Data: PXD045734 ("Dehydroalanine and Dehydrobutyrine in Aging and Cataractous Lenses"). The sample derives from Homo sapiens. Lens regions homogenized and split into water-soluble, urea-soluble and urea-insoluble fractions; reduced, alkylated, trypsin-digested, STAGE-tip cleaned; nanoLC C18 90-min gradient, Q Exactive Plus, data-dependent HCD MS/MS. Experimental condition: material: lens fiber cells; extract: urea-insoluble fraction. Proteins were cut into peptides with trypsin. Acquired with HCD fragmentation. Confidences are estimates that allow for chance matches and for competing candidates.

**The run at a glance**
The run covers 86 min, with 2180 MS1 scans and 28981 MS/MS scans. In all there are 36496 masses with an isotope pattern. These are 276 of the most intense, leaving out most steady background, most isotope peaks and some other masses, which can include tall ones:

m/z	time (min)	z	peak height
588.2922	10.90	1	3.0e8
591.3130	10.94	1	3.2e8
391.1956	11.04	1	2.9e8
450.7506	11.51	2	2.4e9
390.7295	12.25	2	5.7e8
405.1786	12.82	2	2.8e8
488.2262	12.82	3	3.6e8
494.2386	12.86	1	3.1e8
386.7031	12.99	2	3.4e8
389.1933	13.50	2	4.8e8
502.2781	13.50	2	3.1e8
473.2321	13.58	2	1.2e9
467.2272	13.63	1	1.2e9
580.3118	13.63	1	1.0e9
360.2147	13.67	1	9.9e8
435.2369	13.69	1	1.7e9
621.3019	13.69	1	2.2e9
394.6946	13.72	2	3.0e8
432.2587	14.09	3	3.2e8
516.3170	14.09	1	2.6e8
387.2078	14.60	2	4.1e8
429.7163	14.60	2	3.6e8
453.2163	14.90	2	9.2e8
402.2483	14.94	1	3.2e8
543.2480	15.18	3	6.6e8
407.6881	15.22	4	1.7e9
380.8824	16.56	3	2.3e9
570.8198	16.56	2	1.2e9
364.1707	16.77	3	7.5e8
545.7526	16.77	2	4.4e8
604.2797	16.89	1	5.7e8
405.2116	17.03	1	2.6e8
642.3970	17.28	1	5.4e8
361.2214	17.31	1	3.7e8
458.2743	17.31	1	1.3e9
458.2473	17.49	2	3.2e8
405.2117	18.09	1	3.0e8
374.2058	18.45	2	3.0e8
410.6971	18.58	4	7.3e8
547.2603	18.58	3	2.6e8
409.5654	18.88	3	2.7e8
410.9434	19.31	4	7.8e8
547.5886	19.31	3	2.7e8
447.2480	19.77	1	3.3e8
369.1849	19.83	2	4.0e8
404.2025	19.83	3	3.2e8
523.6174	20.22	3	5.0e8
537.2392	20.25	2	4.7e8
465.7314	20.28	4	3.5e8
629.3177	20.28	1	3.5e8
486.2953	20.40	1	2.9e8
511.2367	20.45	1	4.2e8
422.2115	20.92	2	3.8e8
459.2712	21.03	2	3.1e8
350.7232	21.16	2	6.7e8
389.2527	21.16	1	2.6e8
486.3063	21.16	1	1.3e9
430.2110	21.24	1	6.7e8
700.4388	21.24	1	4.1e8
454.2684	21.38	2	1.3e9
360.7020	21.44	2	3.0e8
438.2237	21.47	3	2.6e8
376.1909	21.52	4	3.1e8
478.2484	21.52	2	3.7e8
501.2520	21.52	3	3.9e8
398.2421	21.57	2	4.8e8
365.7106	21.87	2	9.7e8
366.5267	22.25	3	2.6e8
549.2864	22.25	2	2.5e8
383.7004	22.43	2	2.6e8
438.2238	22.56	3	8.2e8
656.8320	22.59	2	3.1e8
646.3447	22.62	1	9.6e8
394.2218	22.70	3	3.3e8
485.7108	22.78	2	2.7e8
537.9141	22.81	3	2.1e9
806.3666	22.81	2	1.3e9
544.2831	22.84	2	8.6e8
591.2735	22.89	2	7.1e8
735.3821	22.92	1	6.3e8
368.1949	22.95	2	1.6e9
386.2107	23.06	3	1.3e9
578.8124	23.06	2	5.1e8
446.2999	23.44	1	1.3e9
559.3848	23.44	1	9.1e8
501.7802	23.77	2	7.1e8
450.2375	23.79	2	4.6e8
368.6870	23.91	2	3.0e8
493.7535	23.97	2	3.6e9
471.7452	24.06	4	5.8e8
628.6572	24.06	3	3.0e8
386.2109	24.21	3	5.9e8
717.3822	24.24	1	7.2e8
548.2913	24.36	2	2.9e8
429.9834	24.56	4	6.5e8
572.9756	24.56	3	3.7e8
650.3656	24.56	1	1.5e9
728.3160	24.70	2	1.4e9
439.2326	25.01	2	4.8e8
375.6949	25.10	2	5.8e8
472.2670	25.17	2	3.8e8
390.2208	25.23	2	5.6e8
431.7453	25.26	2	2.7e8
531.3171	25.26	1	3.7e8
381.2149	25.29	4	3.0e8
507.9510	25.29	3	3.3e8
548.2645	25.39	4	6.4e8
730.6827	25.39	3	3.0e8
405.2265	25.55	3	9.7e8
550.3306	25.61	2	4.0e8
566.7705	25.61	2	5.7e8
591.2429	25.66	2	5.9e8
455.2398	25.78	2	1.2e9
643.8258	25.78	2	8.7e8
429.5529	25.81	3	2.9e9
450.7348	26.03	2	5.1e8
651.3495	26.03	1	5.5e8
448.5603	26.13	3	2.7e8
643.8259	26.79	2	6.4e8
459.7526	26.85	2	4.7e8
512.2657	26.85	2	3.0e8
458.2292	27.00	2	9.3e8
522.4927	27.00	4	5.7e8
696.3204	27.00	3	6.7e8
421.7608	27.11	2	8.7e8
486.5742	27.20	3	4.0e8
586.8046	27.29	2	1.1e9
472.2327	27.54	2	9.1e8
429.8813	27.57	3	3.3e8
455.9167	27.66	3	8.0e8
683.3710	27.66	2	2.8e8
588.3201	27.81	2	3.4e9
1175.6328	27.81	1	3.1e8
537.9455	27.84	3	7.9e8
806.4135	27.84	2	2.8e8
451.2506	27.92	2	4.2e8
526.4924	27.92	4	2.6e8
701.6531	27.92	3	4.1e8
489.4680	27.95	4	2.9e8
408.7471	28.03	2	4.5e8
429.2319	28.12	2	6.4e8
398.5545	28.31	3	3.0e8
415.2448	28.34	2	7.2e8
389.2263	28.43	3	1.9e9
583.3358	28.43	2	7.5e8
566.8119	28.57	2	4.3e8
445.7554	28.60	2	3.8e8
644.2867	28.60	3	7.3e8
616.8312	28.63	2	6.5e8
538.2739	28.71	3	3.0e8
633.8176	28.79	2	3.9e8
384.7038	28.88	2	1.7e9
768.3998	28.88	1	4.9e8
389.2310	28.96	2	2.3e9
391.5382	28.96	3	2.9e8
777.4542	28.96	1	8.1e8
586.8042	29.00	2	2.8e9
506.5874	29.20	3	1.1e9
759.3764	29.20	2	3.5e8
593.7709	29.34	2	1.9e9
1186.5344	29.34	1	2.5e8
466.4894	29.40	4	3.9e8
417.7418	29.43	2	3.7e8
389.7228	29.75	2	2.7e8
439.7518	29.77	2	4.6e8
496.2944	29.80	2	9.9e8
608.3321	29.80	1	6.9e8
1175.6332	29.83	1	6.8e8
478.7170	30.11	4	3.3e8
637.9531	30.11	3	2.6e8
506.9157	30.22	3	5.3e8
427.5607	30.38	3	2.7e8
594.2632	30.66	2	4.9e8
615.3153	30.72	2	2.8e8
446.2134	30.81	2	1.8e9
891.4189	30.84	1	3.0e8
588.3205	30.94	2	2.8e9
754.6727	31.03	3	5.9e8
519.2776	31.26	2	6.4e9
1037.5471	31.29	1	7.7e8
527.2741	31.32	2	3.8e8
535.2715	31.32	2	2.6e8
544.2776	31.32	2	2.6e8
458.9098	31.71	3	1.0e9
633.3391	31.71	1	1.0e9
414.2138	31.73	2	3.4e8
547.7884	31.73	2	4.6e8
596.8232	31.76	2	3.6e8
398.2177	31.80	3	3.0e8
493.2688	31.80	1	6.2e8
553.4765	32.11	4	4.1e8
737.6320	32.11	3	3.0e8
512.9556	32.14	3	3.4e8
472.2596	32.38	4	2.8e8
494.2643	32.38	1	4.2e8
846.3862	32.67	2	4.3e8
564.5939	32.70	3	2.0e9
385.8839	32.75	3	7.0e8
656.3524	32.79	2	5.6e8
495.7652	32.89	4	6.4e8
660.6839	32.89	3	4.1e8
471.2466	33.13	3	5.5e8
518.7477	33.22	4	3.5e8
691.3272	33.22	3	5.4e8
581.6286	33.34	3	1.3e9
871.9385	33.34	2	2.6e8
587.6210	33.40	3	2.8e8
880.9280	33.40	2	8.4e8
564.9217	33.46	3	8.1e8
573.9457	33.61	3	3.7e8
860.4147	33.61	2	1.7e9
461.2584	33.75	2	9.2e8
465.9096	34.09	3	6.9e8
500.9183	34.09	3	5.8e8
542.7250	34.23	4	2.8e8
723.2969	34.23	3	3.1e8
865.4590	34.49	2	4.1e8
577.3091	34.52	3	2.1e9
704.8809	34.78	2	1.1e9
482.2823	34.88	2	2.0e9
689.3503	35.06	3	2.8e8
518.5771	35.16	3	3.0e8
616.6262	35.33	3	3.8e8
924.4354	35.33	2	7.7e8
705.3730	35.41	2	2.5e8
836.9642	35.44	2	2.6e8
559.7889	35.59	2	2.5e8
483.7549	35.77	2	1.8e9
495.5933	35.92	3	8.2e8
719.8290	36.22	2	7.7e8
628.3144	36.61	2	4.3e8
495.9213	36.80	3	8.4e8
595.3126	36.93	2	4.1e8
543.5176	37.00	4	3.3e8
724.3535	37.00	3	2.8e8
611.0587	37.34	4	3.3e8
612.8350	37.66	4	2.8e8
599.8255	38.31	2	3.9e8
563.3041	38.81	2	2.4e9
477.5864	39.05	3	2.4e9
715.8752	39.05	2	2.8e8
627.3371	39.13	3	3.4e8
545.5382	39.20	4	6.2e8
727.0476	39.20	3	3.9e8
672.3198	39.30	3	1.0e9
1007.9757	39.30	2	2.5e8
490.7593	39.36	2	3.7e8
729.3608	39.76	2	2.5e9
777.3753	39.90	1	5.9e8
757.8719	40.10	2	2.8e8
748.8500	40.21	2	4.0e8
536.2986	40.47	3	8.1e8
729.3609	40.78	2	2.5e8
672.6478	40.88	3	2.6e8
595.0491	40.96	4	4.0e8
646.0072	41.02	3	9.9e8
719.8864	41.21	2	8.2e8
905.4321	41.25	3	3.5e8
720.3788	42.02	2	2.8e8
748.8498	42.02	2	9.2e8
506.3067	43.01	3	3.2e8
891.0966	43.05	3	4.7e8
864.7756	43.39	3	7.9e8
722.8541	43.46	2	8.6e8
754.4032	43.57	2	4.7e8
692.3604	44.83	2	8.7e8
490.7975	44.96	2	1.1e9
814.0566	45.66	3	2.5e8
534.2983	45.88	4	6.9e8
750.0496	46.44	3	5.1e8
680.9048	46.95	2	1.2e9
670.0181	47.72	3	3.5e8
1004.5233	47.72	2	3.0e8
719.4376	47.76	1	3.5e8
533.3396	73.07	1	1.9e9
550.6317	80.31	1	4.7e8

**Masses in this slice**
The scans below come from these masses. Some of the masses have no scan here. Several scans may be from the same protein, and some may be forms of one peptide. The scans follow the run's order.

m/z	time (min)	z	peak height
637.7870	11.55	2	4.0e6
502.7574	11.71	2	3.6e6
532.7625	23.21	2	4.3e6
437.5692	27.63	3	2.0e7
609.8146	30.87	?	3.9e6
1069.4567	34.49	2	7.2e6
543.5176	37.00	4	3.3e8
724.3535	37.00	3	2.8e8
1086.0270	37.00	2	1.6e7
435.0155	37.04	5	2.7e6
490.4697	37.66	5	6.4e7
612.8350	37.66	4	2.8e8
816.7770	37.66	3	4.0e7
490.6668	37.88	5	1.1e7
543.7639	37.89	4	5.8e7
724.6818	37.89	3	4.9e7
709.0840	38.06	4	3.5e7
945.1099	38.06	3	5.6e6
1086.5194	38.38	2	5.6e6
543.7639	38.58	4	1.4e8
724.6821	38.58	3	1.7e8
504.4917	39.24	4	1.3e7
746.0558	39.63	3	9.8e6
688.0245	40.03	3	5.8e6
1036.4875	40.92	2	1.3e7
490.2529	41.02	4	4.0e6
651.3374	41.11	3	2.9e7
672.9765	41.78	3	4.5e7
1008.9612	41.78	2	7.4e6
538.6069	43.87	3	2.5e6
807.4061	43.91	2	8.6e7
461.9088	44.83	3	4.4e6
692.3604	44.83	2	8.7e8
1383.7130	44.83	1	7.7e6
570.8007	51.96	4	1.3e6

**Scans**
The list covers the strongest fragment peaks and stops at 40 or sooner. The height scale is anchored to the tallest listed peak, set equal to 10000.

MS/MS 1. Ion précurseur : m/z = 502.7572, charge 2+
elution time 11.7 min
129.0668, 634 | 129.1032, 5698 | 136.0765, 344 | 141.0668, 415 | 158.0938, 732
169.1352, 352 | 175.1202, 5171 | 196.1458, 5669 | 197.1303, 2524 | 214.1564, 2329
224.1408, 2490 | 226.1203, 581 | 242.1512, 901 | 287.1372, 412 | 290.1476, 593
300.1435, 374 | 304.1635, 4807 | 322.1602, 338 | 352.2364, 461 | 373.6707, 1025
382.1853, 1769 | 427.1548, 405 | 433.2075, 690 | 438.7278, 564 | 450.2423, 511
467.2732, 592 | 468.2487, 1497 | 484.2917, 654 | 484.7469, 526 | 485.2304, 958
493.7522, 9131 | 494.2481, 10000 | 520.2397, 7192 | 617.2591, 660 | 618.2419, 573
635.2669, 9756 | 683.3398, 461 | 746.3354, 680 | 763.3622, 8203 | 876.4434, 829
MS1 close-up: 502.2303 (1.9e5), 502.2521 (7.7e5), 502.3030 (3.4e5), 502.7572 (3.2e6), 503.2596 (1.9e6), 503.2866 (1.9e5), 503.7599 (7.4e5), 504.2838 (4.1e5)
Ions assigned:
- 175.1202: y1
- 304.1635: y2
- 433.2075: y3
- 520.2397: y4
- 635.2669: y5
- 763.3622: y6
- 382.1853: y6^2
- 876.4434: y7
- 438.7278: y7^2
- 242.1512: b2
- 158.0938: y1-NH3
- 287.1372: y2-NH3
- 617.2591: y5-H2O
- 618.2419: y5-NH3
- 746.3354: y6-NH3
- 373.6707: y6-NH3^2
- 224.1408: b2-H2O
- 352.2364: b3-H2O
- 468.2487: b4-NH3
- 683.3398: b6-H2O
- 214.1564: a2
- 493.7522: precursor-H2O^2
- 494.2481: precursor-NH3^2
Shortlist:
1. QLKDSEER (prob. 0.99)

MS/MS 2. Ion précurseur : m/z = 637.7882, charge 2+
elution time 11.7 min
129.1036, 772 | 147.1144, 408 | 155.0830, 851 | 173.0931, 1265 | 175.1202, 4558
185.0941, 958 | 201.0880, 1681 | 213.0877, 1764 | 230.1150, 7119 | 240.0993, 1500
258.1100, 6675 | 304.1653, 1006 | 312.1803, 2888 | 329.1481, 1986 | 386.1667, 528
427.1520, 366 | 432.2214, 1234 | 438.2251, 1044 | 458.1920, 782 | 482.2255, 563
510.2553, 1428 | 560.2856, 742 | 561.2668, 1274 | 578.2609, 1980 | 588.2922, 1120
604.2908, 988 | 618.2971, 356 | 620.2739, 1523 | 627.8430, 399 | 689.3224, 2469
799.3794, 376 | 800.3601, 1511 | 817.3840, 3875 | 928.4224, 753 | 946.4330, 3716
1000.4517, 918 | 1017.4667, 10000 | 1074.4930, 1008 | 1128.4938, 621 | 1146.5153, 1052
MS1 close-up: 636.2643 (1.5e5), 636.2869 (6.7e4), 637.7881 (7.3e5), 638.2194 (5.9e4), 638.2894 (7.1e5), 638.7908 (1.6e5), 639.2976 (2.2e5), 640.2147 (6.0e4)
Ions assigned:
- 175.1202: y1
- 304.1653: y2
- 432.2214: y3
- 560.2856: y4
- 817.3840: y7
- 1074.4930: y9
- 201.0880: b2
- 458.1920: b4
- 329.1481: y5-H2O^2
- 799.3794: y7-H2O
- 800.3601: y7-NH3
- 928.4224: y8-NH3
- 1128.4938: y10-NH3
- 173.0931: a2
- 258.1100: int AAD
- 386.1667: int QQE
Shortlist:
1. EAEQAADQQER (prob. 0.50)
2. EAQEAADQQER (prob. 0.50)

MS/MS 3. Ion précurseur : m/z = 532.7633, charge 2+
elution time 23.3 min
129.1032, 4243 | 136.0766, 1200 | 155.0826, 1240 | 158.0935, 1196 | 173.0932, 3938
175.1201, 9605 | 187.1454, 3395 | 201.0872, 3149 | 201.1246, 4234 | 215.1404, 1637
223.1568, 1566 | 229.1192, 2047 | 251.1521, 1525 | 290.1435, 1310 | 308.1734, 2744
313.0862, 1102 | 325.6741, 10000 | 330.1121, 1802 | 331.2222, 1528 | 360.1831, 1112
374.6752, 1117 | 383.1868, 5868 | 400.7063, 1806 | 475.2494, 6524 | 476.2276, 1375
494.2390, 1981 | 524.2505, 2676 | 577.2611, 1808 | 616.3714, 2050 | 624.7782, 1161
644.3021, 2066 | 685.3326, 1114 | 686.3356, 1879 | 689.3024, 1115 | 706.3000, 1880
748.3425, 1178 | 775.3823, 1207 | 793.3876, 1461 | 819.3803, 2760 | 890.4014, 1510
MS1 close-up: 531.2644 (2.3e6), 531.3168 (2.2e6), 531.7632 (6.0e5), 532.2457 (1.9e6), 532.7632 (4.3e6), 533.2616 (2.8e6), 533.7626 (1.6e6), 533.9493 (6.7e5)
Ions assigned:
- 175.1201: y1
- 290.1435: y2
- 383.1868: y6^2
- 229.1192: b2
- 775.3823: b7
- 890.4014: b8
- 158.0935: y1-NH3
- 748.3425: y6-NH3
- 374.6752: y6-NH3^2
- 819.3803: y7-NH3
- 201.1246: a2
- 524.2505: precursor-NH3^2
- 476.2276: int MSTR
Shortlist:
1. EVAMSTRDR (prob. 0.30)
2. GAPERILDR and a calcium ion in place of two protons (+37.947 Da), position not fixed by the fragments (prob. 0.15)

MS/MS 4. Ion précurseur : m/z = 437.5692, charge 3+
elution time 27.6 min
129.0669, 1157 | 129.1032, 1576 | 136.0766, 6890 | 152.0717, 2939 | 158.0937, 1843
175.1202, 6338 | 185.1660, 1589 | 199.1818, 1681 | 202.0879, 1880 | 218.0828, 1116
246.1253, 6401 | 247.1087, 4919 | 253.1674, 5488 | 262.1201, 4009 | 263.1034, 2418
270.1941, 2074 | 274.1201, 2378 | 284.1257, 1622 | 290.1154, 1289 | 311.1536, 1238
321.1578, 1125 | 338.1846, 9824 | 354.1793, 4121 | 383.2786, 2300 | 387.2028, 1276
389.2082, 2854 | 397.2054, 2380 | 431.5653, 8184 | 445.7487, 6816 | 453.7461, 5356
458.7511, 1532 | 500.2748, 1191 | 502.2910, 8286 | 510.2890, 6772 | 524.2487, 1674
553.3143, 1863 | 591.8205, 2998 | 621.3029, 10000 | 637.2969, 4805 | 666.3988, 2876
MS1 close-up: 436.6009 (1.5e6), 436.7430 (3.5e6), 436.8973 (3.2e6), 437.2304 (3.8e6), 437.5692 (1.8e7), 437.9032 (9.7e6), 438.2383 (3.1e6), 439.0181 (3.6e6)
Ions assigned:
- 175.1202: y1
- 338.1846: y2
- 524.2487: y4
- 637.2969: y5
- 397.2054: y6^2
- 453.7461: y7^2
- 510.2890: y8^2
- 591.8205: y9^2
- 158.0937: y1-NH3
- 321.1578: y2-NH3
- 274.1201: b2-H2O
- 387.2028: b3-H2O
- 431.5653: precursor-H2O^3
- 270.1941: int LR
- 383.2786: int LLR
- 136.0766: imm Y
Shortlist:
1. QYLLRP(+15.99)GEYR (prob. 0.65)

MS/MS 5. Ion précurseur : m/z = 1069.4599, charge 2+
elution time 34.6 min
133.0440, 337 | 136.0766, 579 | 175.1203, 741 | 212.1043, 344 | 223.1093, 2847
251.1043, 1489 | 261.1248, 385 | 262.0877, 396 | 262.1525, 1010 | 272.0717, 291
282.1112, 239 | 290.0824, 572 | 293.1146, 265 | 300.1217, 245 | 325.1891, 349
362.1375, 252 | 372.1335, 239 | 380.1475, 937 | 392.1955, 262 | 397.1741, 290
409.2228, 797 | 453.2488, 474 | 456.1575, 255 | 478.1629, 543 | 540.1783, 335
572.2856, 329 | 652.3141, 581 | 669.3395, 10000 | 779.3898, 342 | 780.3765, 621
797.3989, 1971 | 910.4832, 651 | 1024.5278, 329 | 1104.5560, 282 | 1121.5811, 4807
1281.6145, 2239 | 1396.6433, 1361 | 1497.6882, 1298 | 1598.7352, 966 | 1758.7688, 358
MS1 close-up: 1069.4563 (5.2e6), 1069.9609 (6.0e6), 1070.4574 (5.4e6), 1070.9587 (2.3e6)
Ions assigned:
- 175.1203: y1
- 262.1525: y2
- 409.2228: y3
- 572.2856: y4
- 669.3395: y5
- 797.3989: y6
- 910.4832: y7
- 1024.5278: y8
- 1121.5811: y9
- 1281.6145: y10
- 1396.6433: y11
- 1497.6882: y12
- 1598.7352: y13
- 1758.7688: y14
- 251.1043: b2
- 380.1475: b3
- 540.1783: b4
- 392.1955: y3-NH3
- 652.3141: y5-NH3
- 779.3898: y6-H2O
- 780.3765: y6-NH3
- 1104.5560: y9-NH3
- 362.1375: b3-H2O
- 223.1093: a2
- 212.1043: int PN
- 261.1248: int PY
- 262.0877: int C(+57.02)T
- 272.0717: int EC(+57.02)-H2O
- 290.0824: int EC(+57.02)
- 293.1146: int YE
- 325.1891: int PNL
- 372.1335: int C(+57.02)PN
- 453.2488: int PNLQ
- 478.1629: int C(+57.02)TTD
- 133.0440: imm C(cam)
- 136.0766: imm Y
Shortlist:
1. SYEC(+57.02)TTDC(+57.02)PNLQPYFSR (prob. 0.99)

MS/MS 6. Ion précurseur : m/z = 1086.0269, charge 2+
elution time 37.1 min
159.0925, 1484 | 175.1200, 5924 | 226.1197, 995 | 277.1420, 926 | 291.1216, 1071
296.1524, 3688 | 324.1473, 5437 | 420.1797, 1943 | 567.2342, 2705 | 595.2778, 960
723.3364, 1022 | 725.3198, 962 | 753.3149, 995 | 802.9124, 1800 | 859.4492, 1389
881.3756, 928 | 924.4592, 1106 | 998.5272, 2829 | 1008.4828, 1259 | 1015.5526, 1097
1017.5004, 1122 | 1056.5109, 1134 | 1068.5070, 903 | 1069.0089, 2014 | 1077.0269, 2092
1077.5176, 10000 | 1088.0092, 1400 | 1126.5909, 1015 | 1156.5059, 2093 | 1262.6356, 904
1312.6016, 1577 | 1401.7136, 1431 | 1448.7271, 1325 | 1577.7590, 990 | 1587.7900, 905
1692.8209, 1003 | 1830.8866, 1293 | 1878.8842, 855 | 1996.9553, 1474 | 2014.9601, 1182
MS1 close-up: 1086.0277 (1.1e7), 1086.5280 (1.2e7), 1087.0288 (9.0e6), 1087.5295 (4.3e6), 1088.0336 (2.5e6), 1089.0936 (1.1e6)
Ions assigned:
- 175.1200: y1
- 1015.5526: y8
- 802.9124: y13^2
- 924.4592: y15^2
- 1017.5004: y16^2
- 324.1473: b2
- 567.2342: b4
- 753.3149: b5
- 881.3756: b7
- 1156.5059: b9
- 998.5272: y8-NH3
- 1126.5909: y9-NH3
- 1401.7136: y12-NH3
- 1587.7900: y13-NH3
- 1830.8866: y15-NH3
- 1008.4828: y16-H2O^2
- 420.1797: b3-H2O
- 296.1524: a2
- 725.3198: a5
- 1077.0269: precursor-H2O^2
- 1077.5176: precursor-NH3^2
- 226.1197: int QP
- 159.0925: imm W
Shortlist:
1. HWNEWGAFQPQMQSLRR (prob. 0.90)

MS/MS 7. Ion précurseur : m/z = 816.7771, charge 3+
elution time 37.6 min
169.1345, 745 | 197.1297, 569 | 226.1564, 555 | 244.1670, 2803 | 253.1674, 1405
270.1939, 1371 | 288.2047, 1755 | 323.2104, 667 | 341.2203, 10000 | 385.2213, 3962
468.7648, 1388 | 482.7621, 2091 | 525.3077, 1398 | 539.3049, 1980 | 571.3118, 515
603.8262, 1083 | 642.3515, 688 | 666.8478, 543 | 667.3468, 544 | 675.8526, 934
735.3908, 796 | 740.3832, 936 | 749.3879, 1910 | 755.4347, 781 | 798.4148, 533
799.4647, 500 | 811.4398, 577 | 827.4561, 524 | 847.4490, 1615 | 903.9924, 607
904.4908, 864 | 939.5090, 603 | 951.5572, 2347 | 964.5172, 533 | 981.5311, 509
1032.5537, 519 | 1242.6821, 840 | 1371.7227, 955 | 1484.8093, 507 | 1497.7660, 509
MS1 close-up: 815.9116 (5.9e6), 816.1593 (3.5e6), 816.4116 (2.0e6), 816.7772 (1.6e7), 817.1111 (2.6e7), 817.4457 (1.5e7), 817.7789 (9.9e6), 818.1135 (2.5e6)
Ions assigned:
- 244.1670: y2
- 341.2203: y3
- 571.3118: y5
- 642.3515: y6
- 755.4347: y7
- 951.5572: y9
- 1242.6821: y12
- 1371.7227: y13
- 1484.8093: y14
- 811.4398: y15^2
- 1032.5537: y18^2
- 270.1939: b2
- 385.2213: b3
- 827.4561: b6
- 964.5172: b7
- 482.7621: b7^2
- 539.3049: b8^2
- 603.8262: b9^2
- 675.8526: b11^2
- 1497.7660: b12
- 749.3879: b12^2
- 847.4490: b14^2
- 903.9924: b15^2
- 939.5090: b16^2
- 226.1564: y2-H2O
- 323.2104: y3-H2O
- 253.1674: b2-NH3
- 666.8478: b11-H2O^2
- 740.3832: b12-H2O^2
- 799.4647: a6
- 169.1345: int PV-CO
- 197.1297: int PV
- 667.3468: b11-H2O^2+i
- 904.4908: b15^2+i
Shortlist:
1. LRDKQWHLEGSFPVLATEPPK (prob. 0.99)

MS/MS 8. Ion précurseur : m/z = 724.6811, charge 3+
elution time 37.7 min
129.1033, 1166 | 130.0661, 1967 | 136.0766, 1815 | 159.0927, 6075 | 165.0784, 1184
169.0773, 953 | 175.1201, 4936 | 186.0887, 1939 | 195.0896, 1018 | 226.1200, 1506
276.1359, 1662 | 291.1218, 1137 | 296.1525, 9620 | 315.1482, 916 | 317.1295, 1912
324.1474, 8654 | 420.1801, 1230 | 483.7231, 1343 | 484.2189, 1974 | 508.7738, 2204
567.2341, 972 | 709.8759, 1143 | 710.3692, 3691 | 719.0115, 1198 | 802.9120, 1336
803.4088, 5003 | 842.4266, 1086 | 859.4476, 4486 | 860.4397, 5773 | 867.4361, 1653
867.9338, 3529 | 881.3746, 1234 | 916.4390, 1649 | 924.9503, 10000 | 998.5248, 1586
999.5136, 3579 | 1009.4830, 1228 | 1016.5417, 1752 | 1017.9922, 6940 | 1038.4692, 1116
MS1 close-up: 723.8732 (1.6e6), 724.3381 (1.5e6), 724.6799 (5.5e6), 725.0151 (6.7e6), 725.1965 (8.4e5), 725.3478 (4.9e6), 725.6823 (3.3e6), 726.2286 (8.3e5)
Compared with scan 6, the neutral mass is about 0.98 Da heavier. Recurring here: that scan's b2, b4, b7 and y1. Moved by the same mass, divided by the ion's charge: that scan's y8 to 1016.5417, y13^2 to 803.4088, y15^2 to 924.9503, y16^2 to 1017.9922.
Ions assigned:
- 175.1201: y1
- 1016.5417: y8
- 508.7738: y8^2
- 710.3692: y12^2
- 803.4088: y13^2
- 867.9338: y14^2
- 924.9503: y15^2
- 1017.9922: y16^2
- 324.1474: b2
- 567.2341: b4
- 881.3746: b7
- 998.5248: y8-H2O
- 999.5136: y8-NH3
- 916.4390: y15-NH3^2
- 1009.4830: y16-NH3^2
- 420.1801: b3-H2O
- 296.1525: a2
- 719.0115: precursor-NH3^3
- 226.1200: int QP
- 276.1359: int FQ
- 315.1482: int WGA
- 159.0927: imm W
Shortlist:
1. HWNEWGAFQPQMQ(+0.98)SLRR (prob. 0.50)
2. HWNEWGAFQPQ(+0.98)MQSLRR (prob. 0.40)

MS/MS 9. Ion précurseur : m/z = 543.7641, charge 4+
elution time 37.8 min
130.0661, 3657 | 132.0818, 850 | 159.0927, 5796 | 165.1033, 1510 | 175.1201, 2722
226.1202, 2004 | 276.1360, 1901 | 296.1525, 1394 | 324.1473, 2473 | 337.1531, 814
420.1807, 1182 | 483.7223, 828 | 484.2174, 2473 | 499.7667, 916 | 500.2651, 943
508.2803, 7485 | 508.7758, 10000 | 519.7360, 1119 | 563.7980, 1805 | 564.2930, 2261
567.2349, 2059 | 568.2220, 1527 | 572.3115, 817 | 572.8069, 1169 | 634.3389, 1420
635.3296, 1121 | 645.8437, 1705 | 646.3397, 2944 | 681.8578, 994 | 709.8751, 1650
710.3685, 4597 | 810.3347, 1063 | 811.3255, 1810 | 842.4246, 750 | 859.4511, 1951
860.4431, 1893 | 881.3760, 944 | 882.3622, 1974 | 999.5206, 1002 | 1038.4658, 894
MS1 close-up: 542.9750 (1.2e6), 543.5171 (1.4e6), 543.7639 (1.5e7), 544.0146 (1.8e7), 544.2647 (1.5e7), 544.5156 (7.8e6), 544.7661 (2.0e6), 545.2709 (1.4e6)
Ions assigned:
- 175.1201: y1
- 508.7758: y8^2
- 572.8069: y9^2
- 646.3397: y10^2
- 681.8578: y11^2
- 710.3685: y12^2
- 324.1473: b2
- 567.2349: b4
- 810.3347: b6
- 881.3760: b7
- 999.5206: y8-NH3
- 499.7667: y8-H2O^2
- 500.2651: y8-NH3^2
- 563.7980: y9-H2O^2
- 564.2930: y9-NH3^2
- 420.1807: b3-H2O
- 296.1525: a2
- 226.1202: int QP
- 276.1360: int FQ
- 159.0927: imm W
Shortlist:
1. HWNEWGAFQPQMQ(+0.98)SLRR (prob. 0.45)
2. HWNEWGAFQPQ(+0.98)MQSLRR (prob. 0.35)
3. HWNEWGAFQ(+0.98)PQMQSLRR (prob. 0.10)

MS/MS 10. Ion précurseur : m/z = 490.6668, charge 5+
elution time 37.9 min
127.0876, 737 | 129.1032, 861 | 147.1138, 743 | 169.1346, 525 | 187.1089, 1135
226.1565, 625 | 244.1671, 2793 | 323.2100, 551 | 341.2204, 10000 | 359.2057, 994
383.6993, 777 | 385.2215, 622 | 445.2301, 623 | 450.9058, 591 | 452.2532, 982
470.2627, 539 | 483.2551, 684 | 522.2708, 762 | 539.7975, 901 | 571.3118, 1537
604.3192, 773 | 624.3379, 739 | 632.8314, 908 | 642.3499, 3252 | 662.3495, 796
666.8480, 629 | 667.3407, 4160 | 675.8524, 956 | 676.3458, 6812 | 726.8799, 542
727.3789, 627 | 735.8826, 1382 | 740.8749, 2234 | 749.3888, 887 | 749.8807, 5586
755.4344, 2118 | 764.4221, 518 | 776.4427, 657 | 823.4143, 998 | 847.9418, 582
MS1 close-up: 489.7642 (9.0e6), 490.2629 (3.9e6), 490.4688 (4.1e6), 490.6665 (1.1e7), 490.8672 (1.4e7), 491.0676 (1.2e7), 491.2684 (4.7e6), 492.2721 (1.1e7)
Against scan 7, this peptide measures about 0.99 Da heavier. Recurring here: that scan's b3, y2, y3, y5 and y7. Shifted by that mass, divided by the ion's charge: scan 7's b7^2 to 483.2551, b8^2 to 539.7975, b9^2 to 604.3192, b11^2 to 676.3458, b12^2 to 749.8807.
Ions assigned:
- 147.1138: y1
- 244.1671: y2
- 341.2204: y3
- 470.2627: y4
- 571.3118: y5
- 755.4344: y7
- 727.3789: y19^3
- 385.2215: b3
- 483.2551: b7^2
- 539.7975: b8^2
- 604.3192: b9^2
- 632.8314: b10^2
- 676.3458: b11^2
- 749.8807: b12^2
- 847.9418: b14^2
- 129.1032: y1-H2O
- 226.1565: y2-H2O
- 323.2100: y3-H2O
- 452.2532: y4-H2O
- 624.3379: y6-H2O
- 127.0876: b2-NH3^2
- 667.3407: b11-H2O^2
- 740.8749: b12-H2O^2
Shortlist:
1. LRDKQ(+0.98)WHLEGSFPVLATEPPK (prob. 0.90)

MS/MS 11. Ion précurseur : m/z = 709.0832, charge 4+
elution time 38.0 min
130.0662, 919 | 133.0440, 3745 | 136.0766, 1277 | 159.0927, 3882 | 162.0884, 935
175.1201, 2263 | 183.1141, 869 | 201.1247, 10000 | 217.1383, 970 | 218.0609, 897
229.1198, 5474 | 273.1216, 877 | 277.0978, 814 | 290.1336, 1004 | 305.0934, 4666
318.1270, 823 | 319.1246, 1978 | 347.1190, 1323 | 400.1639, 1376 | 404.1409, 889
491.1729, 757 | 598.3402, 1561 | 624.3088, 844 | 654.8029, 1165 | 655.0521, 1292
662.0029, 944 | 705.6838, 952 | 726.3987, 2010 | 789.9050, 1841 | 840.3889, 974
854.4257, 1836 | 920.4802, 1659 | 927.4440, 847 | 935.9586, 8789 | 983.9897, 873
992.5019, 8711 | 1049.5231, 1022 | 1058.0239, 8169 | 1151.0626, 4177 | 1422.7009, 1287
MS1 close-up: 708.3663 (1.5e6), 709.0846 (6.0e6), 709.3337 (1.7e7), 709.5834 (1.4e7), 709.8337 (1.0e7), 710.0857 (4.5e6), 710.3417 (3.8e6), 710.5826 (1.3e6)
Ions assigned:
- 175.1201: y1
- 598.3402: y4
- 726.3987: y5
- 920.4802: y7
- 1422.7009: y11
- 789.9050: y12^2
- 854.4257: y13^2
- 935.9586: y14^2
- 624.3088: y14^3
- 992.5019: y15^2
- 662.0029: y15^3
- 1058.0239: y16^2
- 705.6838: y16^3
- 1151.0626: y17^2
- 229.1198: b2
- 927.4440: y14-NH3^2
- 983.9897: y15-NH3^2
- 201.1247: a2
- 218.0609: int GC(+57.02)
- 290.1336: int WM-CO
- 305.0934: int SGC(+57.02)
- 318.1270: int WM
- 319.1246: int C(+57.02)W-CO
- 347.1190: int C(+57.02)W
- 404.1409: int GC(+57.02)W
- 491.1729: int SGC(+57.02)W
- 133.0440: imm C(cam)
- 136.0766: imm Y
- 159.0927: imm W
Shortlist:
1. VESGC(+57.02)WMIYERPNYQGHQYFLR (prob. 0.99)

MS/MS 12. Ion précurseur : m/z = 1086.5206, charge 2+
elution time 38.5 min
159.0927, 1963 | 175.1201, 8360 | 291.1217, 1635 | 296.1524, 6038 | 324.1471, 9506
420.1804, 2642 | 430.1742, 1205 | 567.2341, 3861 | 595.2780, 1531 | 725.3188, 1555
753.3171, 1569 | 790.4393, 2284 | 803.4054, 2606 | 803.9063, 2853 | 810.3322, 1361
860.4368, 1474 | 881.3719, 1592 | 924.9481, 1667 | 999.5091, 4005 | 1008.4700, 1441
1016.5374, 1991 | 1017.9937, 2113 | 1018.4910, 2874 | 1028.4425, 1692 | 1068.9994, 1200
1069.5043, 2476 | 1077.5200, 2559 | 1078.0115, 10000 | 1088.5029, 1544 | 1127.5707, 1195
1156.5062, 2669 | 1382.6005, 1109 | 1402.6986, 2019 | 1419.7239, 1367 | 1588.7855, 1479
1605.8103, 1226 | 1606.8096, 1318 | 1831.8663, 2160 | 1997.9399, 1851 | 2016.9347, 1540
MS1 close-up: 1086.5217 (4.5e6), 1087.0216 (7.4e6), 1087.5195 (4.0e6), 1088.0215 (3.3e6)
Against scan 6, the neutral mass is about 0.99 Da heavier. Recurring here: that scan's b2, b4, b5, b7, b9 and y1. Moved by the same mass, divided by the ion's charge: that scan's y8 to 1016.5374, y13^2 to 803.4054, y15^2 to 924.9481, y16^2 to 1017.9937.
Ions assigned:
- 175.1201: y1
- 790.4393: y6
- 1016.5374: y8
- 1419.7239: y12
- 1605.8103: y13
- 803.4054: y13^2
- 924.9481: y15^2
- 1017.9937: y16^2
- 324.1471: b2
- 567.2341: b4
- 753.3171: b5
- 810.3322: b6
- 881.3719: b7
- 1028.4425: b8
- 1156.5062: b9
- 1382.6005: b11
- 999.5091: y8-NH3
- 1127.5707: y9-NH3
- 1402.6986: y12-NH3
- 1588.7855: y13-NH3
- 1831.8663: y15-NH3
- 420.1804: b3-H2O
- 296.1524: a2
- 725.3188: a5
- 1077.5200: precursor-H2O^2
- 1078.0115: precursor-NH3^2
- 430.1742: int WNE
- 159.0927: imm W
- 803.9063: y13^2+i
- 1018.4910: y16^2+i
- 1606.8096: y13+i
Shortlist:
1. HWNEWGAFQPQ(+0.98)MQSLRR (prob. 0.95)

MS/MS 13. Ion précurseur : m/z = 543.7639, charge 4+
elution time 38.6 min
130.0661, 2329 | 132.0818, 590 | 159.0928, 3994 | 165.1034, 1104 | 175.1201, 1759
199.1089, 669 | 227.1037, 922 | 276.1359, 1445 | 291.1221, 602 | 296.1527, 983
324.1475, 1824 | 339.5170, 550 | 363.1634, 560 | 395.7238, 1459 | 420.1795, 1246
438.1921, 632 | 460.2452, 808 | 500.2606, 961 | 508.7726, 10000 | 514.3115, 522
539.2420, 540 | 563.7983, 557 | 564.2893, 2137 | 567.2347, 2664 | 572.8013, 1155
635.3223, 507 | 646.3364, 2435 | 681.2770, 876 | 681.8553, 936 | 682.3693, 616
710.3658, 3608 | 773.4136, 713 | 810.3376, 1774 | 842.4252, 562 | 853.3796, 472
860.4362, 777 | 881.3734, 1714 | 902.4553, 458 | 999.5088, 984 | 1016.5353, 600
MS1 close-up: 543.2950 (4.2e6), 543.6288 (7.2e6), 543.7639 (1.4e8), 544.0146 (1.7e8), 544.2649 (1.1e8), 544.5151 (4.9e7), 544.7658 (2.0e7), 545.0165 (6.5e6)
The same neutral mass as scan 12, in a different charge state and at about the same time. Shared peaks include scan 12's b2, b4, b6, b7, y1 and y8.
Ions assigned:
- 175.1201: y1
- 395.7238: y6^2
- 460.2452: y7^2
- 1016.5353: y8
- 508.7726: y8^2
- 339.5170: y8^3
- 572.8013: y9^2
- 646.3364: y10^2
- 681.8553: y11^2
- 710.3658: y12^2
- 324.1475: b2
- 438.1921: b3
- 567.2347: b4
- 810.3376: b6
- 881.3734: b7
- 514.3115: y4-NH3
- 773.4136: y6-NH3
- 902.4553: y7-NH3
- 999.5088: y8-NH3
- 500.2606: y8-NH3^2
- 563.7983: y9-H2O^2
- 564.2893: y9-NH3^2
- 420.1795: b3-H2O
- 296.1527: a2
- 539.2420: a4
- 853.3796: a7
- 199.1089: int PQ(+0.98)-CO
- 227.1037: int PQ(+0.98)
- 276.1359: int FQ
- 159.0928: imm W
Shortlist:
1. HWNEWGAFQPQ(+0.98)MQSLRR (prob. 0.95)

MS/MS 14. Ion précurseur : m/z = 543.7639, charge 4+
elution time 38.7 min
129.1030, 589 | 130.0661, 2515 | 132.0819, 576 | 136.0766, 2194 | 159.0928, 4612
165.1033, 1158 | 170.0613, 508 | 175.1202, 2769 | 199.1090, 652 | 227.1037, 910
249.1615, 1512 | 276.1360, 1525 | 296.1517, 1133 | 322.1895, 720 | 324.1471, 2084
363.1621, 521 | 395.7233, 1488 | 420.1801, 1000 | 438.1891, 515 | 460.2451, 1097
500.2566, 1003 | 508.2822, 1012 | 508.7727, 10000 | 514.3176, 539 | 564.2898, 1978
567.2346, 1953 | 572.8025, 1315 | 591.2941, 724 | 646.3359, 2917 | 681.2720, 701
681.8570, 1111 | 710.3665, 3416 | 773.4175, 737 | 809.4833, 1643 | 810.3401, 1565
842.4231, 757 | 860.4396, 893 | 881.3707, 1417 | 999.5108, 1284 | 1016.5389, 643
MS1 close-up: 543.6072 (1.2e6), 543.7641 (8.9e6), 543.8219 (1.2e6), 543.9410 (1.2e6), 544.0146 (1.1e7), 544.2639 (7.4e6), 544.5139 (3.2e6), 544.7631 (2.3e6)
Same precursor as scan 13 and at about the same time. The peaks in common include scan 13's y6^2, y7^2, y8, y8^2, y9^2, y10^2, y11^2 and y12^2.
Ions assigned:
- 175.1202: y1
- 395.7233: y6^2
- 460.2451: y7^2
- 1016.5389: y8
- 508.7727: y8^2
- 572.8025: y9^2
- 646.3359: y10^2
- 681.8570: y11^2
- 710.3665: y12^2
- 324.1471: b2
- 438.1891: b3
- 567.2346: b4
- 810.3401: b6
- 881.3707: b7
- 514.3176: y4-NH3
- 773.4175: y6-NH3
- 999.5108: y8-NH3
- 500.2566: y8-NH3^2
- 564.2898: y9-NH3^2
- 420.1801: b3-H2O
- 296.1517: a2
- 199.1090: int PQ(+0.98)-CO
- 227.1037: int PQ(+0.98)
- 276.1360: int FQ
- 159.0928: imm W
Shortlist:
1. HWNEWGAFQPQ(+0.98)MQSLRR (prob. 0.95)

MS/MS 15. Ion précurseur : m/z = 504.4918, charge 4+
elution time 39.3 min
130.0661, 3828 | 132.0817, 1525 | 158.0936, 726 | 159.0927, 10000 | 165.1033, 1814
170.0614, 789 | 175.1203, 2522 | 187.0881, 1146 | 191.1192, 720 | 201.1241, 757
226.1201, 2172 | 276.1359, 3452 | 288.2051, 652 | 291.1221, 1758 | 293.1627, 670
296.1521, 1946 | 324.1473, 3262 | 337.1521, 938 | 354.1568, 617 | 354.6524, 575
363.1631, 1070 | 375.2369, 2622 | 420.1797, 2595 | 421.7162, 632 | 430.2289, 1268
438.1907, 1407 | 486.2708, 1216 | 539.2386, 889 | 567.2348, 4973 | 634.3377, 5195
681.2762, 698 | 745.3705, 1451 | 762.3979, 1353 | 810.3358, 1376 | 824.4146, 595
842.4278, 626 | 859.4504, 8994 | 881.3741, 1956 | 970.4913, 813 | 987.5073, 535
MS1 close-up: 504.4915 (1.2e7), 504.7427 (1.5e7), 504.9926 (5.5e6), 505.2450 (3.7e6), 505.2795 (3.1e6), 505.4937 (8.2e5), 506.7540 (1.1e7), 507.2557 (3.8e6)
Relative to scan 6, this peptide measures about 156.10 Da lighter. Shared peaks include that scan's b2, b4, b7 and y1. Moved by the same mass: scan 6's y8 to 859.4504 (y7 here).
Ions assigned:
- 175.1203: y1
- 288.2051: y2
- 375.2369: y3
- 634.3377: y5
- 762.3979: y6
- 859.4504: y7
- 430.2289: y7^2
- 987.5073: y8
- 324.1473: b2
- 438.1907: b3
- 567.2348: b4
- 810.3358: b6
- 881.3741: b7
- 158.0936: y1-NH3
- 486.2708: y4-NH3
- 745.3705: y6-NH3
- 842.4278: y7-NH3
- 421.7162: y7-NH3^2
- 970.4913: y8-NH3
- 420.1797: b3-H2O
- 296.1521: a2
- 539.2386: a4
- 201.1241: int SL
- 226.1201: int QP
- 276.1359: int FQ
- 159.0927: imm W
Shortlist:
1. HWNEWGAFQPQMQSLR (prob. 0.99)

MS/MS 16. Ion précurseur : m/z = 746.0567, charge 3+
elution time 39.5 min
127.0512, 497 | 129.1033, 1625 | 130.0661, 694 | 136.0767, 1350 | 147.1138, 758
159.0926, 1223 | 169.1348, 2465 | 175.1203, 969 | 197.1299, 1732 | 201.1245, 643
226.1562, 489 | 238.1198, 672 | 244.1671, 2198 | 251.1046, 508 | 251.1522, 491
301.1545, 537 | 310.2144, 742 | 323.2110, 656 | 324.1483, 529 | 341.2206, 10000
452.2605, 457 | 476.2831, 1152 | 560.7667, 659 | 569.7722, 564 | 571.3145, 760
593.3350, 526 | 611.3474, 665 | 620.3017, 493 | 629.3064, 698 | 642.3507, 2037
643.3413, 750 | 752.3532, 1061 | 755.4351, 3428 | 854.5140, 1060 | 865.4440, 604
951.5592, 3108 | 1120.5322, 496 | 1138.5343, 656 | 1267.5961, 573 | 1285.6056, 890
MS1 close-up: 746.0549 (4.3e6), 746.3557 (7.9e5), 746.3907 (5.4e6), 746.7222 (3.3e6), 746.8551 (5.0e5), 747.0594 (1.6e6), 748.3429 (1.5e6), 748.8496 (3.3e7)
Against scan 7, the neutral mass is about 212.16 Da lighter. Shared peaks include scan 7's y2, y3, y5, y6, y7 and y9. Moved by the same mass, divided by the ion's charge: that scan's b7 to 752.3532 (b5 here), b11^2 to 569.7722 (b9^2 here), b12 to 1285.6056 (b10 here).
Ions assigned:
- 147.1138: y1
- 244.1671: y2
- 341.2206: y3
- 571.3145: y5
- 642.3507: y6
- 755.4351: y7
- 951.5592: y9
- 476.2831: y9^2
- 593.3350: y11^2
- 301.1545: b2
- 752.3532: b5
- 865.4440: b6
- 1138.5343: b9
- 569.7722: b9^2
- 1285.6056: b10
- 129.1033: y1-H2O
- 226.1562: y2-H2O
- 323.2110: y3-H2O
- 1120.5322: b9-H2O
- 560.7667: b9-H2O^2
- 1267.5961: b10-H2O
- 169.1348: int PV-CO
- 197.1299: int PV
- 251.1522: int HL
- 310.2144: int PVL
- 324.1483: int WH
- 611.3474: int PVLATE
- 159.0926: imm W
Shortlist:
1. (+57.02)-DKQWHLEGSFPVLATEPPK (prob. 0.60)
2. DK(+57.02)QWHLEGSFPVLATEPPK (prob. 0.05)

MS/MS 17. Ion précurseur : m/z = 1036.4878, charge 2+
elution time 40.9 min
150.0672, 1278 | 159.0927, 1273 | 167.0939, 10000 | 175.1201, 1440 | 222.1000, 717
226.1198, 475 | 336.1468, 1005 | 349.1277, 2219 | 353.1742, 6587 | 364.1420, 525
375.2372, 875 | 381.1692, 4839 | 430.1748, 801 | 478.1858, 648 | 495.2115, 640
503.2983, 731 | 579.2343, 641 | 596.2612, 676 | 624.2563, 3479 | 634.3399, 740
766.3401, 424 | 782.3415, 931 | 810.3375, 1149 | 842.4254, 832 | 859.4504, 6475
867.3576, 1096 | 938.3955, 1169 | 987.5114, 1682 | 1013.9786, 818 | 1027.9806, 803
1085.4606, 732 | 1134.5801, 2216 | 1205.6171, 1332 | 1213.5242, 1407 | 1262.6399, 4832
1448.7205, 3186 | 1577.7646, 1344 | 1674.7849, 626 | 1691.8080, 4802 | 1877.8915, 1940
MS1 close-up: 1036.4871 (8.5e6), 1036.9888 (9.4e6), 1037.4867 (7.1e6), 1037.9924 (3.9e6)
Compared with scan 15, the neutral mass is about 57.02 Da heavier. The peaks in common include scan 15's y1, y3, y5, y7 and y8. Shifted by that mass: that scan's b2 to 381.1692, b3 to 495.2115, b4 to 624.2563, b6 to 867.3576, b7 to 938.3955.
Ions assigned:
- 175.1201: y1
- 375.2372: y3
- 503.2983: y4
- 634.3399: y5
- 859.4504: y7
- 987.5114: y8
- 1134.5801: y9
- 1205.6171: y10
- 1262.6399: y11
- 1448.7205: y12
- 1577.7646: y13
- 1691.8080: y14
- 1877.8915: y15
- 381.1692: b2
- 495.2115: b3
- 624.2563: b4
- 810.3375: b5
- 867.3576: b6
- 938.3955: b7
- 1085.4606: b8
- 1213.5242: b9
- 842.4254: y7-NH3
- 1674.7849: y14-NH3
- 478.1858: b3-NH3
- 167.0939: a1
- 353.1742: a2
- 596.2612: a4
- 782.3415: a5
- 1027.9806: precursor-NH3^2
- 226.1198: int QP
- 430.1748: int WNE
- 159.0927: imm W
Shortlist:
1. H(+57.02)WNEWGAFQPQMQSLR (prob. 0.55)
2. (+57.02)-HWNEWGAFQPQMQSLR (prob. 0.30)

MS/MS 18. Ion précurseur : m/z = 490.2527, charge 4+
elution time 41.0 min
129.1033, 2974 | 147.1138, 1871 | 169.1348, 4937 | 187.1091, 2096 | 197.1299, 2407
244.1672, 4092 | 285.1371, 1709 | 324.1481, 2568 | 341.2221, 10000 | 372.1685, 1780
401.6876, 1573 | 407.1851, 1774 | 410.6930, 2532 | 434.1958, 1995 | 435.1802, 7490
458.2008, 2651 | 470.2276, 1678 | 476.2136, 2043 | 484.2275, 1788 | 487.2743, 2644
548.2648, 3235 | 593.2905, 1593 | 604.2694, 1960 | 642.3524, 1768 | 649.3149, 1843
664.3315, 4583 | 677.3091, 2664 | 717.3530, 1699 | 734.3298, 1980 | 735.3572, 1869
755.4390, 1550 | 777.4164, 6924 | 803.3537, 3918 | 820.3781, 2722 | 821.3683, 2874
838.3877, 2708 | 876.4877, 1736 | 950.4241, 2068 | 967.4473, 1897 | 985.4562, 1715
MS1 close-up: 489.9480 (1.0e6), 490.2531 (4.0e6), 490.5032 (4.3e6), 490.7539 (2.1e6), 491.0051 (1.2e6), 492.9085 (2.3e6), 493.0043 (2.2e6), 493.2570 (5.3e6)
Relative to scan 10, this peptide measures about 491.32 Da lighter. Shared peaks include scan 10's y1, y2 and y3.
Ions assigned:
- 147.1138: y1
- 244.1672: y2
- 341.2221: y3
- 593.2905: y5
- 664.3315: y6
- 777.4164: y7
- 876.4877: y8
- 487.2743: y9^2
- 838.3877: b7
- 985.4562: b8
- 129.1033: y1-H2O
- 434.1958: b3-H2O
- 435.1802: b3-NH3
- 548.2648: b4-NH3
- 677.3091: b5-NH3
- 734.3298: b6-NH3
- 820.3781: b7-H2O
- 821.3683: b7-NH3
- 410.6930: b7-H2O^2
- 967.4473: b8-H2O
- 484.2275: b8-H2O^2
- 169.1348: int PV-CO
- 197.1299: int PV
- 324.1481: int WH
Shortlist:
1. QWHLEGSFPVLATEPPK with a sodium ion in place of a proton (+21.982 Da) (unlocalised) (prob. 0.90)

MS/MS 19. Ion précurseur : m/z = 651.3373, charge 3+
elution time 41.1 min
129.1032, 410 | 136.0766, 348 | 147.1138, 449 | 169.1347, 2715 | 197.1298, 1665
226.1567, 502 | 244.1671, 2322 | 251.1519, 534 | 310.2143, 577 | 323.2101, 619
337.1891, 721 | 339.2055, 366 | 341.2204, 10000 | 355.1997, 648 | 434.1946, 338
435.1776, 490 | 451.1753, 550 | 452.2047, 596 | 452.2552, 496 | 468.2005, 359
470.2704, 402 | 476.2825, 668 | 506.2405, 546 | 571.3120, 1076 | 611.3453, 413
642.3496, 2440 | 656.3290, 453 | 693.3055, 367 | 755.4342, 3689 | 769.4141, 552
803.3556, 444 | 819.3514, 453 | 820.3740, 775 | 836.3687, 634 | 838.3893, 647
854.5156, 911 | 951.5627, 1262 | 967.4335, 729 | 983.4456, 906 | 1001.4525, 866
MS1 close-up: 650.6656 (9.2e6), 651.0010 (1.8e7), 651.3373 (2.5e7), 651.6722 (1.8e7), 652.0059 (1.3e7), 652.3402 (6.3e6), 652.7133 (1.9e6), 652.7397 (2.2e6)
Ions assigned:
- 147.1138: y1
- 244.1671: y2
- 341.2204: y3
- 571.3120: y5
- 642.3496: y6
- 755.4342: y7
- 951.5627: y9
- 476.2825: y9^2
- 468.2005: b3
- 1001.4525: b8
- 129.1032: y1-H2O
- 226.1567: y2-H2O
- 323.2101: y3-H2O
- 452.2552: y4-H2O
- 451.1753: b3-NH3
- 693.3055: b5-NH3
- 836.3687: b7-H2O
- 983.4456: b8-H2O
- 169.1347: int PV-CO
- 197.1298: int PV
- 310.2143: int PVL
- 611.3453: int PVLATE
Shortlist:
1. QWH(+15.99)LEGSFPVLATEPPK (prob. 0.30)
2. QW(+15.99)HLEGSFPVLATEPPK (prob. 0.30)

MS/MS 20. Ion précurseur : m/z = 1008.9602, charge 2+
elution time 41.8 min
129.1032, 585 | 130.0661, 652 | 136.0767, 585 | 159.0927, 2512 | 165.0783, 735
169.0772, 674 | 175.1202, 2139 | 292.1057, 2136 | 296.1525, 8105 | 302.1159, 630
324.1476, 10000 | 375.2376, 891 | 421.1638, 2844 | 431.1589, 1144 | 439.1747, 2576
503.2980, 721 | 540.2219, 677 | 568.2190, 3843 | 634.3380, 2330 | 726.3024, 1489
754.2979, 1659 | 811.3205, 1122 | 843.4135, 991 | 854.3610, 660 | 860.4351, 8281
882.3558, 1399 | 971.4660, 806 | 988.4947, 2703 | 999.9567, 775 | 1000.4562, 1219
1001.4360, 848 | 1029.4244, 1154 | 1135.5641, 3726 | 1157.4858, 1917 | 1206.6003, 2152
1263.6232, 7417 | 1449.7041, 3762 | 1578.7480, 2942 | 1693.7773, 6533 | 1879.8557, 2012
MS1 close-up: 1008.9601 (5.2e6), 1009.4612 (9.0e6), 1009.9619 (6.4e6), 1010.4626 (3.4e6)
Against scan 15, the neutral mass is about 1.97 Da heavier. Recurring here: scan 15's b2, y1, y3 and y5.
Ions assigned:
- 175.1202: y1
- 375.2376: y3
- 503.2980: y4
- 634.3380: y5
- 860.4351: y7
- 988.4947: y8
- 1135.5641: y9
- 1206.6003: y10
- 1263.6232: y11
- 1449.7041: y12
- 1578.7480: y13
- 1693.7773: y14
- 1879.8557: y15
- 324.1476: b2
- 439.1747: b3
- 568.2190: b4
- 754.2979: b5
- 811.3205: b6
- 882.3558: b7
- 1029.4244: b8
- 1157.4858: b9
- 843.4135: y7-NH3
- 971.4660: y8-NH3
- 421.1638: b3-H2O
- 296.1525: a2
- 540.2219: a4
- 726.3024: a5
- 854.3610: a7
- 1001.4360: a8
- 999.9567: precursor-H2O^2
- 1000.4562: precursor-NH3^2
- 302.1159: int WN(+0.98)
- 431.1589: int WN(+0.98)E
- 159.0927: imm W
Shortlist:
1. HWN(+0.98)EWGAFQPQ(+0.98)MQSLR (prob. 0.99)

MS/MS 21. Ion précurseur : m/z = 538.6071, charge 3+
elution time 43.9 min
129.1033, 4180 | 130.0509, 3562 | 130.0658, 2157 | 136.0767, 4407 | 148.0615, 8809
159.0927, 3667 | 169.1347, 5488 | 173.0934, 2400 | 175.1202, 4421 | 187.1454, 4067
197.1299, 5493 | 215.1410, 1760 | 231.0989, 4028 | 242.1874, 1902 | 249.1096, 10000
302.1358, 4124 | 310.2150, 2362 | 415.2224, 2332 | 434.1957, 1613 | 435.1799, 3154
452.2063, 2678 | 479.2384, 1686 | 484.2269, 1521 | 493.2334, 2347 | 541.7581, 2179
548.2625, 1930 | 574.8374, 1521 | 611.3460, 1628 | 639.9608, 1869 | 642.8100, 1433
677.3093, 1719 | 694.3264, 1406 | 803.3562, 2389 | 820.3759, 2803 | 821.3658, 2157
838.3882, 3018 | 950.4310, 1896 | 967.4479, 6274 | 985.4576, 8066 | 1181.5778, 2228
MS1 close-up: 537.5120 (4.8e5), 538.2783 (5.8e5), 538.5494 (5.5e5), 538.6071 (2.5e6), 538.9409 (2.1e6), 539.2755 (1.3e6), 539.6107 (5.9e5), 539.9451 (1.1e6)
Relative to scan 18, the neutral mass is about 344.18 Da lighter. The peaks in common include scan 18's b7 and b8. Moved by the same mass: that scan's y5 to 249.1096 (y2 here).
Ions assigned:
- 148.0615: y1
- 249.1096: y2
- 452.2063: b3
- 694.3264: b5
- 838.3882: b7
- 985.4576: b8
- 493.2334: b8^2
- 541.7581: b9^2
- 1181.5778: b10
- 130.0509: y1-H2O
- 231.0989: y2-H2O
- 302.1358: y3-H2O
- 415.2224: y4-H2O
- 611.3460: y6-H2O
- 434.1957: b3-H2O
- 435.1799: b3-NH3
- 548.2625: b4-NH3
- 677.3093: b5-NH3
- 820.3759: b7-H2O
- 821.3658: b7-NH3
- 967.4479: b8-H2O
- 484.2269: b8-H2O^2
- 169.1347: int PV-CO
- 173.0934: int AT
- 197.1299: int PV
- 310.2150: int PVL
- 159.0927: imm W
Shortlist:
1. QWHLEGSFPVLATE (prob. 0.99)

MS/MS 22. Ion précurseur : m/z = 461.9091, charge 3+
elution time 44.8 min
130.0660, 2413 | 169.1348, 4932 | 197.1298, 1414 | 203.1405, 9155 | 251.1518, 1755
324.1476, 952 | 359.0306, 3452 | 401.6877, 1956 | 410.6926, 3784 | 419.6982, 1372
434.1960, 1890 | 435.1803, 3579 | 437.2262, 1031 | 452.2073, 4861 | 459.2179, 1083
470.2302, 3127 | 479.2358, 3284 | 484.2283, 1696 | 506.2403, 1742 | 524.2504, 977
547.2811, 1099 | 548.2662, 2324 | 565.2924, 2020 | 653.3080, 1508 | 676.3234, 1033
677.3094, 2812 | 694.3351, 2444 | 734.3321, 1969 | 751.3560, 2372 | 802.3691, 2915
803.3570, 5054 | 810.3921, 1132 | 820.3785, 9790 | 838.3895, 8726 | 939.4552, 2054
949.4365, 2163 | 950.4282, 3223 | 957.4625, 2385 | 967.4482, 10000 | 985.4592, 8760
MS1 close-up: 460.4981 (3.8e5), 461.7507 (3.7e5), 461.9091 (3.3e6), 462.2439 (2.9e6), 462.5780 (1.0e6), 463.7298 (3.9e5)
Against scan 21, the neutral mass is about 230.09 Da lighter. Recurring here: scan 21's b3, b5, b7 and b8.
Ions assigned:
- 203.1405: y2
- 452.2073: b3
- 565.2924: b4
- 694.3351: b5
- 751.3560: b6
- 838.3895: b7
- 419.6982: b7^2
- 985.4592: b8
- 434.1960: b3-H2O
- 435.1803: b3-NH3
- 547.2811: b4-H2O
- 548.2662: b4-NH3
- 676.3234: b5-H2O
- 677.3094: b5-NH3
- 734.3321: b6-NH3
- 820.3785: b7-H2O
- 410.6926: b7-H2O^2
- 967.4482: b8-H2O
- 484.2283: b8-H2O^2
- 810.3921: a7
- 957.4625: a8
- 169.1348: int PV-CO
- 197.1298: int PV
- 251.1518: int HL
- 324.1476: int WH
Shortlist:
1. QWHLEGSFPVLA (prob. 0.99)

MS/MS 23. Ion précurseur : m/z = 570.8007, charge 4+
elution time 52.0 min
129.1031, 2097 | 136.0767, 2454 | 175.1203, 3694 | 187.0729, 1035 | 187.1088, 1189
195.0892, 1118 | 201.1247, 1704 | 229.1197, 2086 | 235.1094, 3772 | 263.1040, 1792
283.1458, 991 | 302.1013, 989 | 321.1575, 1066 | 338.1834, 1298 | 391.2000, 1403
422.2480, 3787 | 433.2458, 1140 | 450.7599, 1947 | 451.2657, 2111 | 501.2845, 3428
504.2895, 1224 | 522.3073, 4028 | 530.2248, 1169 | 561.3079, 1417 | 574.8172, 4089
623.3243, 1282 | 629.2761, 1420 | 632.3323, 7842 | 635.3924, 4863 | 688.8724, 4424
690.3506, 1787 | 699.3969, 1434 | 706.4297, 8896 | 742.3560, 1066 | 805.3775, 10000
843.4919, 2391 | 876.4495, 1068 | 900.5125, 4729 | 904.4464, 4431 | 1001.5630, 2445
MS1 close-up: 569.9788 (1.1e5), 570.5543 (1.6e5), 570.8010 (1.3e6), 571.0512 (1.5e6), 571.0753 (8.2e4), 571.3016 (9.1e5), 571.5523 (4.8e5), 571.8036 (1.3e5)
Ions assigned:
- 175.1203: y1
- 338.1834: y2
- 451.2657: y3
- 522.3073: y4
- 635.3924: y5
- 706.4297: y6
- 843.4919: y7
- 422.2480: y7^2
- 900.5125: y8
- 450.7599: y8^2
- 1001.5630: y9
- 501.2845: y9^2
- 574.8172: y10^2
- 632.3323: y11^2
- 688.8724: y12^2
- 391.2000: b3
- 504.2895: b4
- 561.3079: b5
- 690.3506: b6
- 805.3775: b7
- 904.4464: b8
- 321.1575: y2-NH3
- 623.3243: y11-H2O^2
- 876.4495: a8
- 187.0729: int GQ(+0.98)
- 195.0892: int GH
- 201.1247: int DL-CO
- 229.1197: int DL
- 235.1094: int FD-CO
- 263.1040: int FD
- 302.1013: int GQ(+0.98)D
- 136.0767: imm Y
Shortlist:
1. KFDLGQ(+0.98)DVIDFTGHALALYR (prob. 0.99)

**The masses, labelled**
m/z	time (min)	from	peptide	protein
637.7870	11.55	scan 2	EAEQAADQQER (only a guess)	HSPBP1, if the peptide is right
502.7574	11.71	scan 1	QLKDSEER	GSS
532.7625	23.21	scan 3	EVAMSTRDR (only a guess)	-
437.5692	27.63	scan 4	QYLLRP(+15.99)GEYR (uncertain)	CRYGB, if the peptide is right
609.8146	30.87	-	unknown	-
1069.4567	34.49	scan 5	SYEC(+57.02)TTDC(+57.02)PNLQPYFSR	CRYGB
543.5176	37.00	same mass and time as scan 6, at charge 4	HWNEWGAFQPQMQSLRR	CRYBB1
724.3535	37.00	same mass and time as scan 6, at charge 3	HWNEWGAFQPQMQSLRR	CRYBB1
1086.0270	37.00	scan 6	HWNEWGAFQPQMQSLRR	CRYBB1
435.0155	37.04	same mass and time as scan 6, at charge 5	HWNEWGAFQPQMQSLRR	CRYBB1
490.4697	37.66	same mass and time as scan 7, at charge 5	LRDKQWHLEGSFPVLATEPPK	CRYBB1
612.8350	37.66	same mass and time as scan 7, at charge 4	LRDKQWHLEGSFPVLATEPPK	CRYBB1
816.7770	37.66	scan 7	LRDKQWHLEGSFPVLATEPPK	CRYBB1
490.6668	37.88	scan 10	LRDKQ(+0.98)WHLEGSFPVLATEPPK	CRYBB1
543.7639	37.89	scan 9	HWNEWGAFQPQMQ(+0.98)SLRR (site uncertain)	CRYBB1
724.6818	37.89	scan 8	HWNEWGAFQPQMQ(+0.98)SLRR (site uncertain)	CRYBB1
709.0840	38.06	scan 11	VESGC(+57.02)WMIYERPNYQGHQYFLR	CRYGB
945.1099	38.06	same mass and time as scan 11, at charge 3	VESGC(+57.02)WMIYERPNYQGHQYFLR	CRYGB
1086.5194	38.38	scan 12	HWNEWGAFQPQ(+0.98)MQSLRR	CRYBB1
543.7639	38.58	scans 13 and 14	HWNEWGAFQPQ(+0.98)MQSLRR	CRYBB1
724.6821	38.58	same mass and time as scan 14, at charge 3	HWNEWGAFQPQ(+0.98)MQSLRR	CRYBB1
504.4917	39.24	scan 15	HWNEWGAFQPQMQSLR	CRYBB1
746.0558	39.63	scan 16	(+57.02)-DKQWHLEGSFPVLATEPPK (uncertain)	CRYBB1, if the peptide is right
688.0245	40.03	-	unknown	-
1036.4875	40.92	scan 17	H(+57.02)WNEWGAFQPQMQSLR (site uncertain)	CRYBB1
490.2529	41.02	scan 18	QWHLEGSFPVLATEPPK and a sodium ion in place of a proton (+21.982 Da), position not fixed by the fragments	CRYBB1
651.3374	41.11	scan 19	QWH(+15.99)LEGSFPVLATEPPK (only a guess)	CRYBB1, if the peptide is right
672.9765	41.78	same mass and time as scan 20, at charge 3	HWN(+0.98)EWGAFQPQ(+0.98)MQSLR	CRYBB1
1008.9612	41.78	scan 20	HWN(+0.98)EWGAFQPQ(+0.98)MQSLR	CRYBB1
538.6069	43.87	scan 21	QWHLEGSFPVLATE	CRYBB1
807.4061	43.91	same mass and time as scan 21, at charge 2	QWHLEGSFPVLATE	CRYBB1
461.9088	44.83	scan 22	QWHLEGSFPVLA	CRYBB1
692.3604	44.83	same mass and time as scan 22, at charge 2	QWHLEGSFPVLA	CRYBB1
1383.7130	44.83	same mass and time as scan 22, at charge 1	QWHLEGSFPVLA	CRYBB1
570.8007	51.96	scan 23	KFDLGQ(+0.98)DVIDFTGHALALYR	GDI2 (or a close relative)

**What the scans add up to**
- Scans 5 and 11: 2 peptides of Gamma-crystallin B (CRYGB, P07316). These scans cover residues 16-32 and 38-59 of its 175 residues. Scan 4 may belong here too.
- Scans 6, 7, 8, 9, 10, 12, 13, 14, 15, 17, 18, 20, 21 and 22: 6 peptides of Beta-crystallin B1 (CRYBB1, P53674). These scans cover residues 215-252 of its 252 residues. Scans 16 and 19 may belong here too.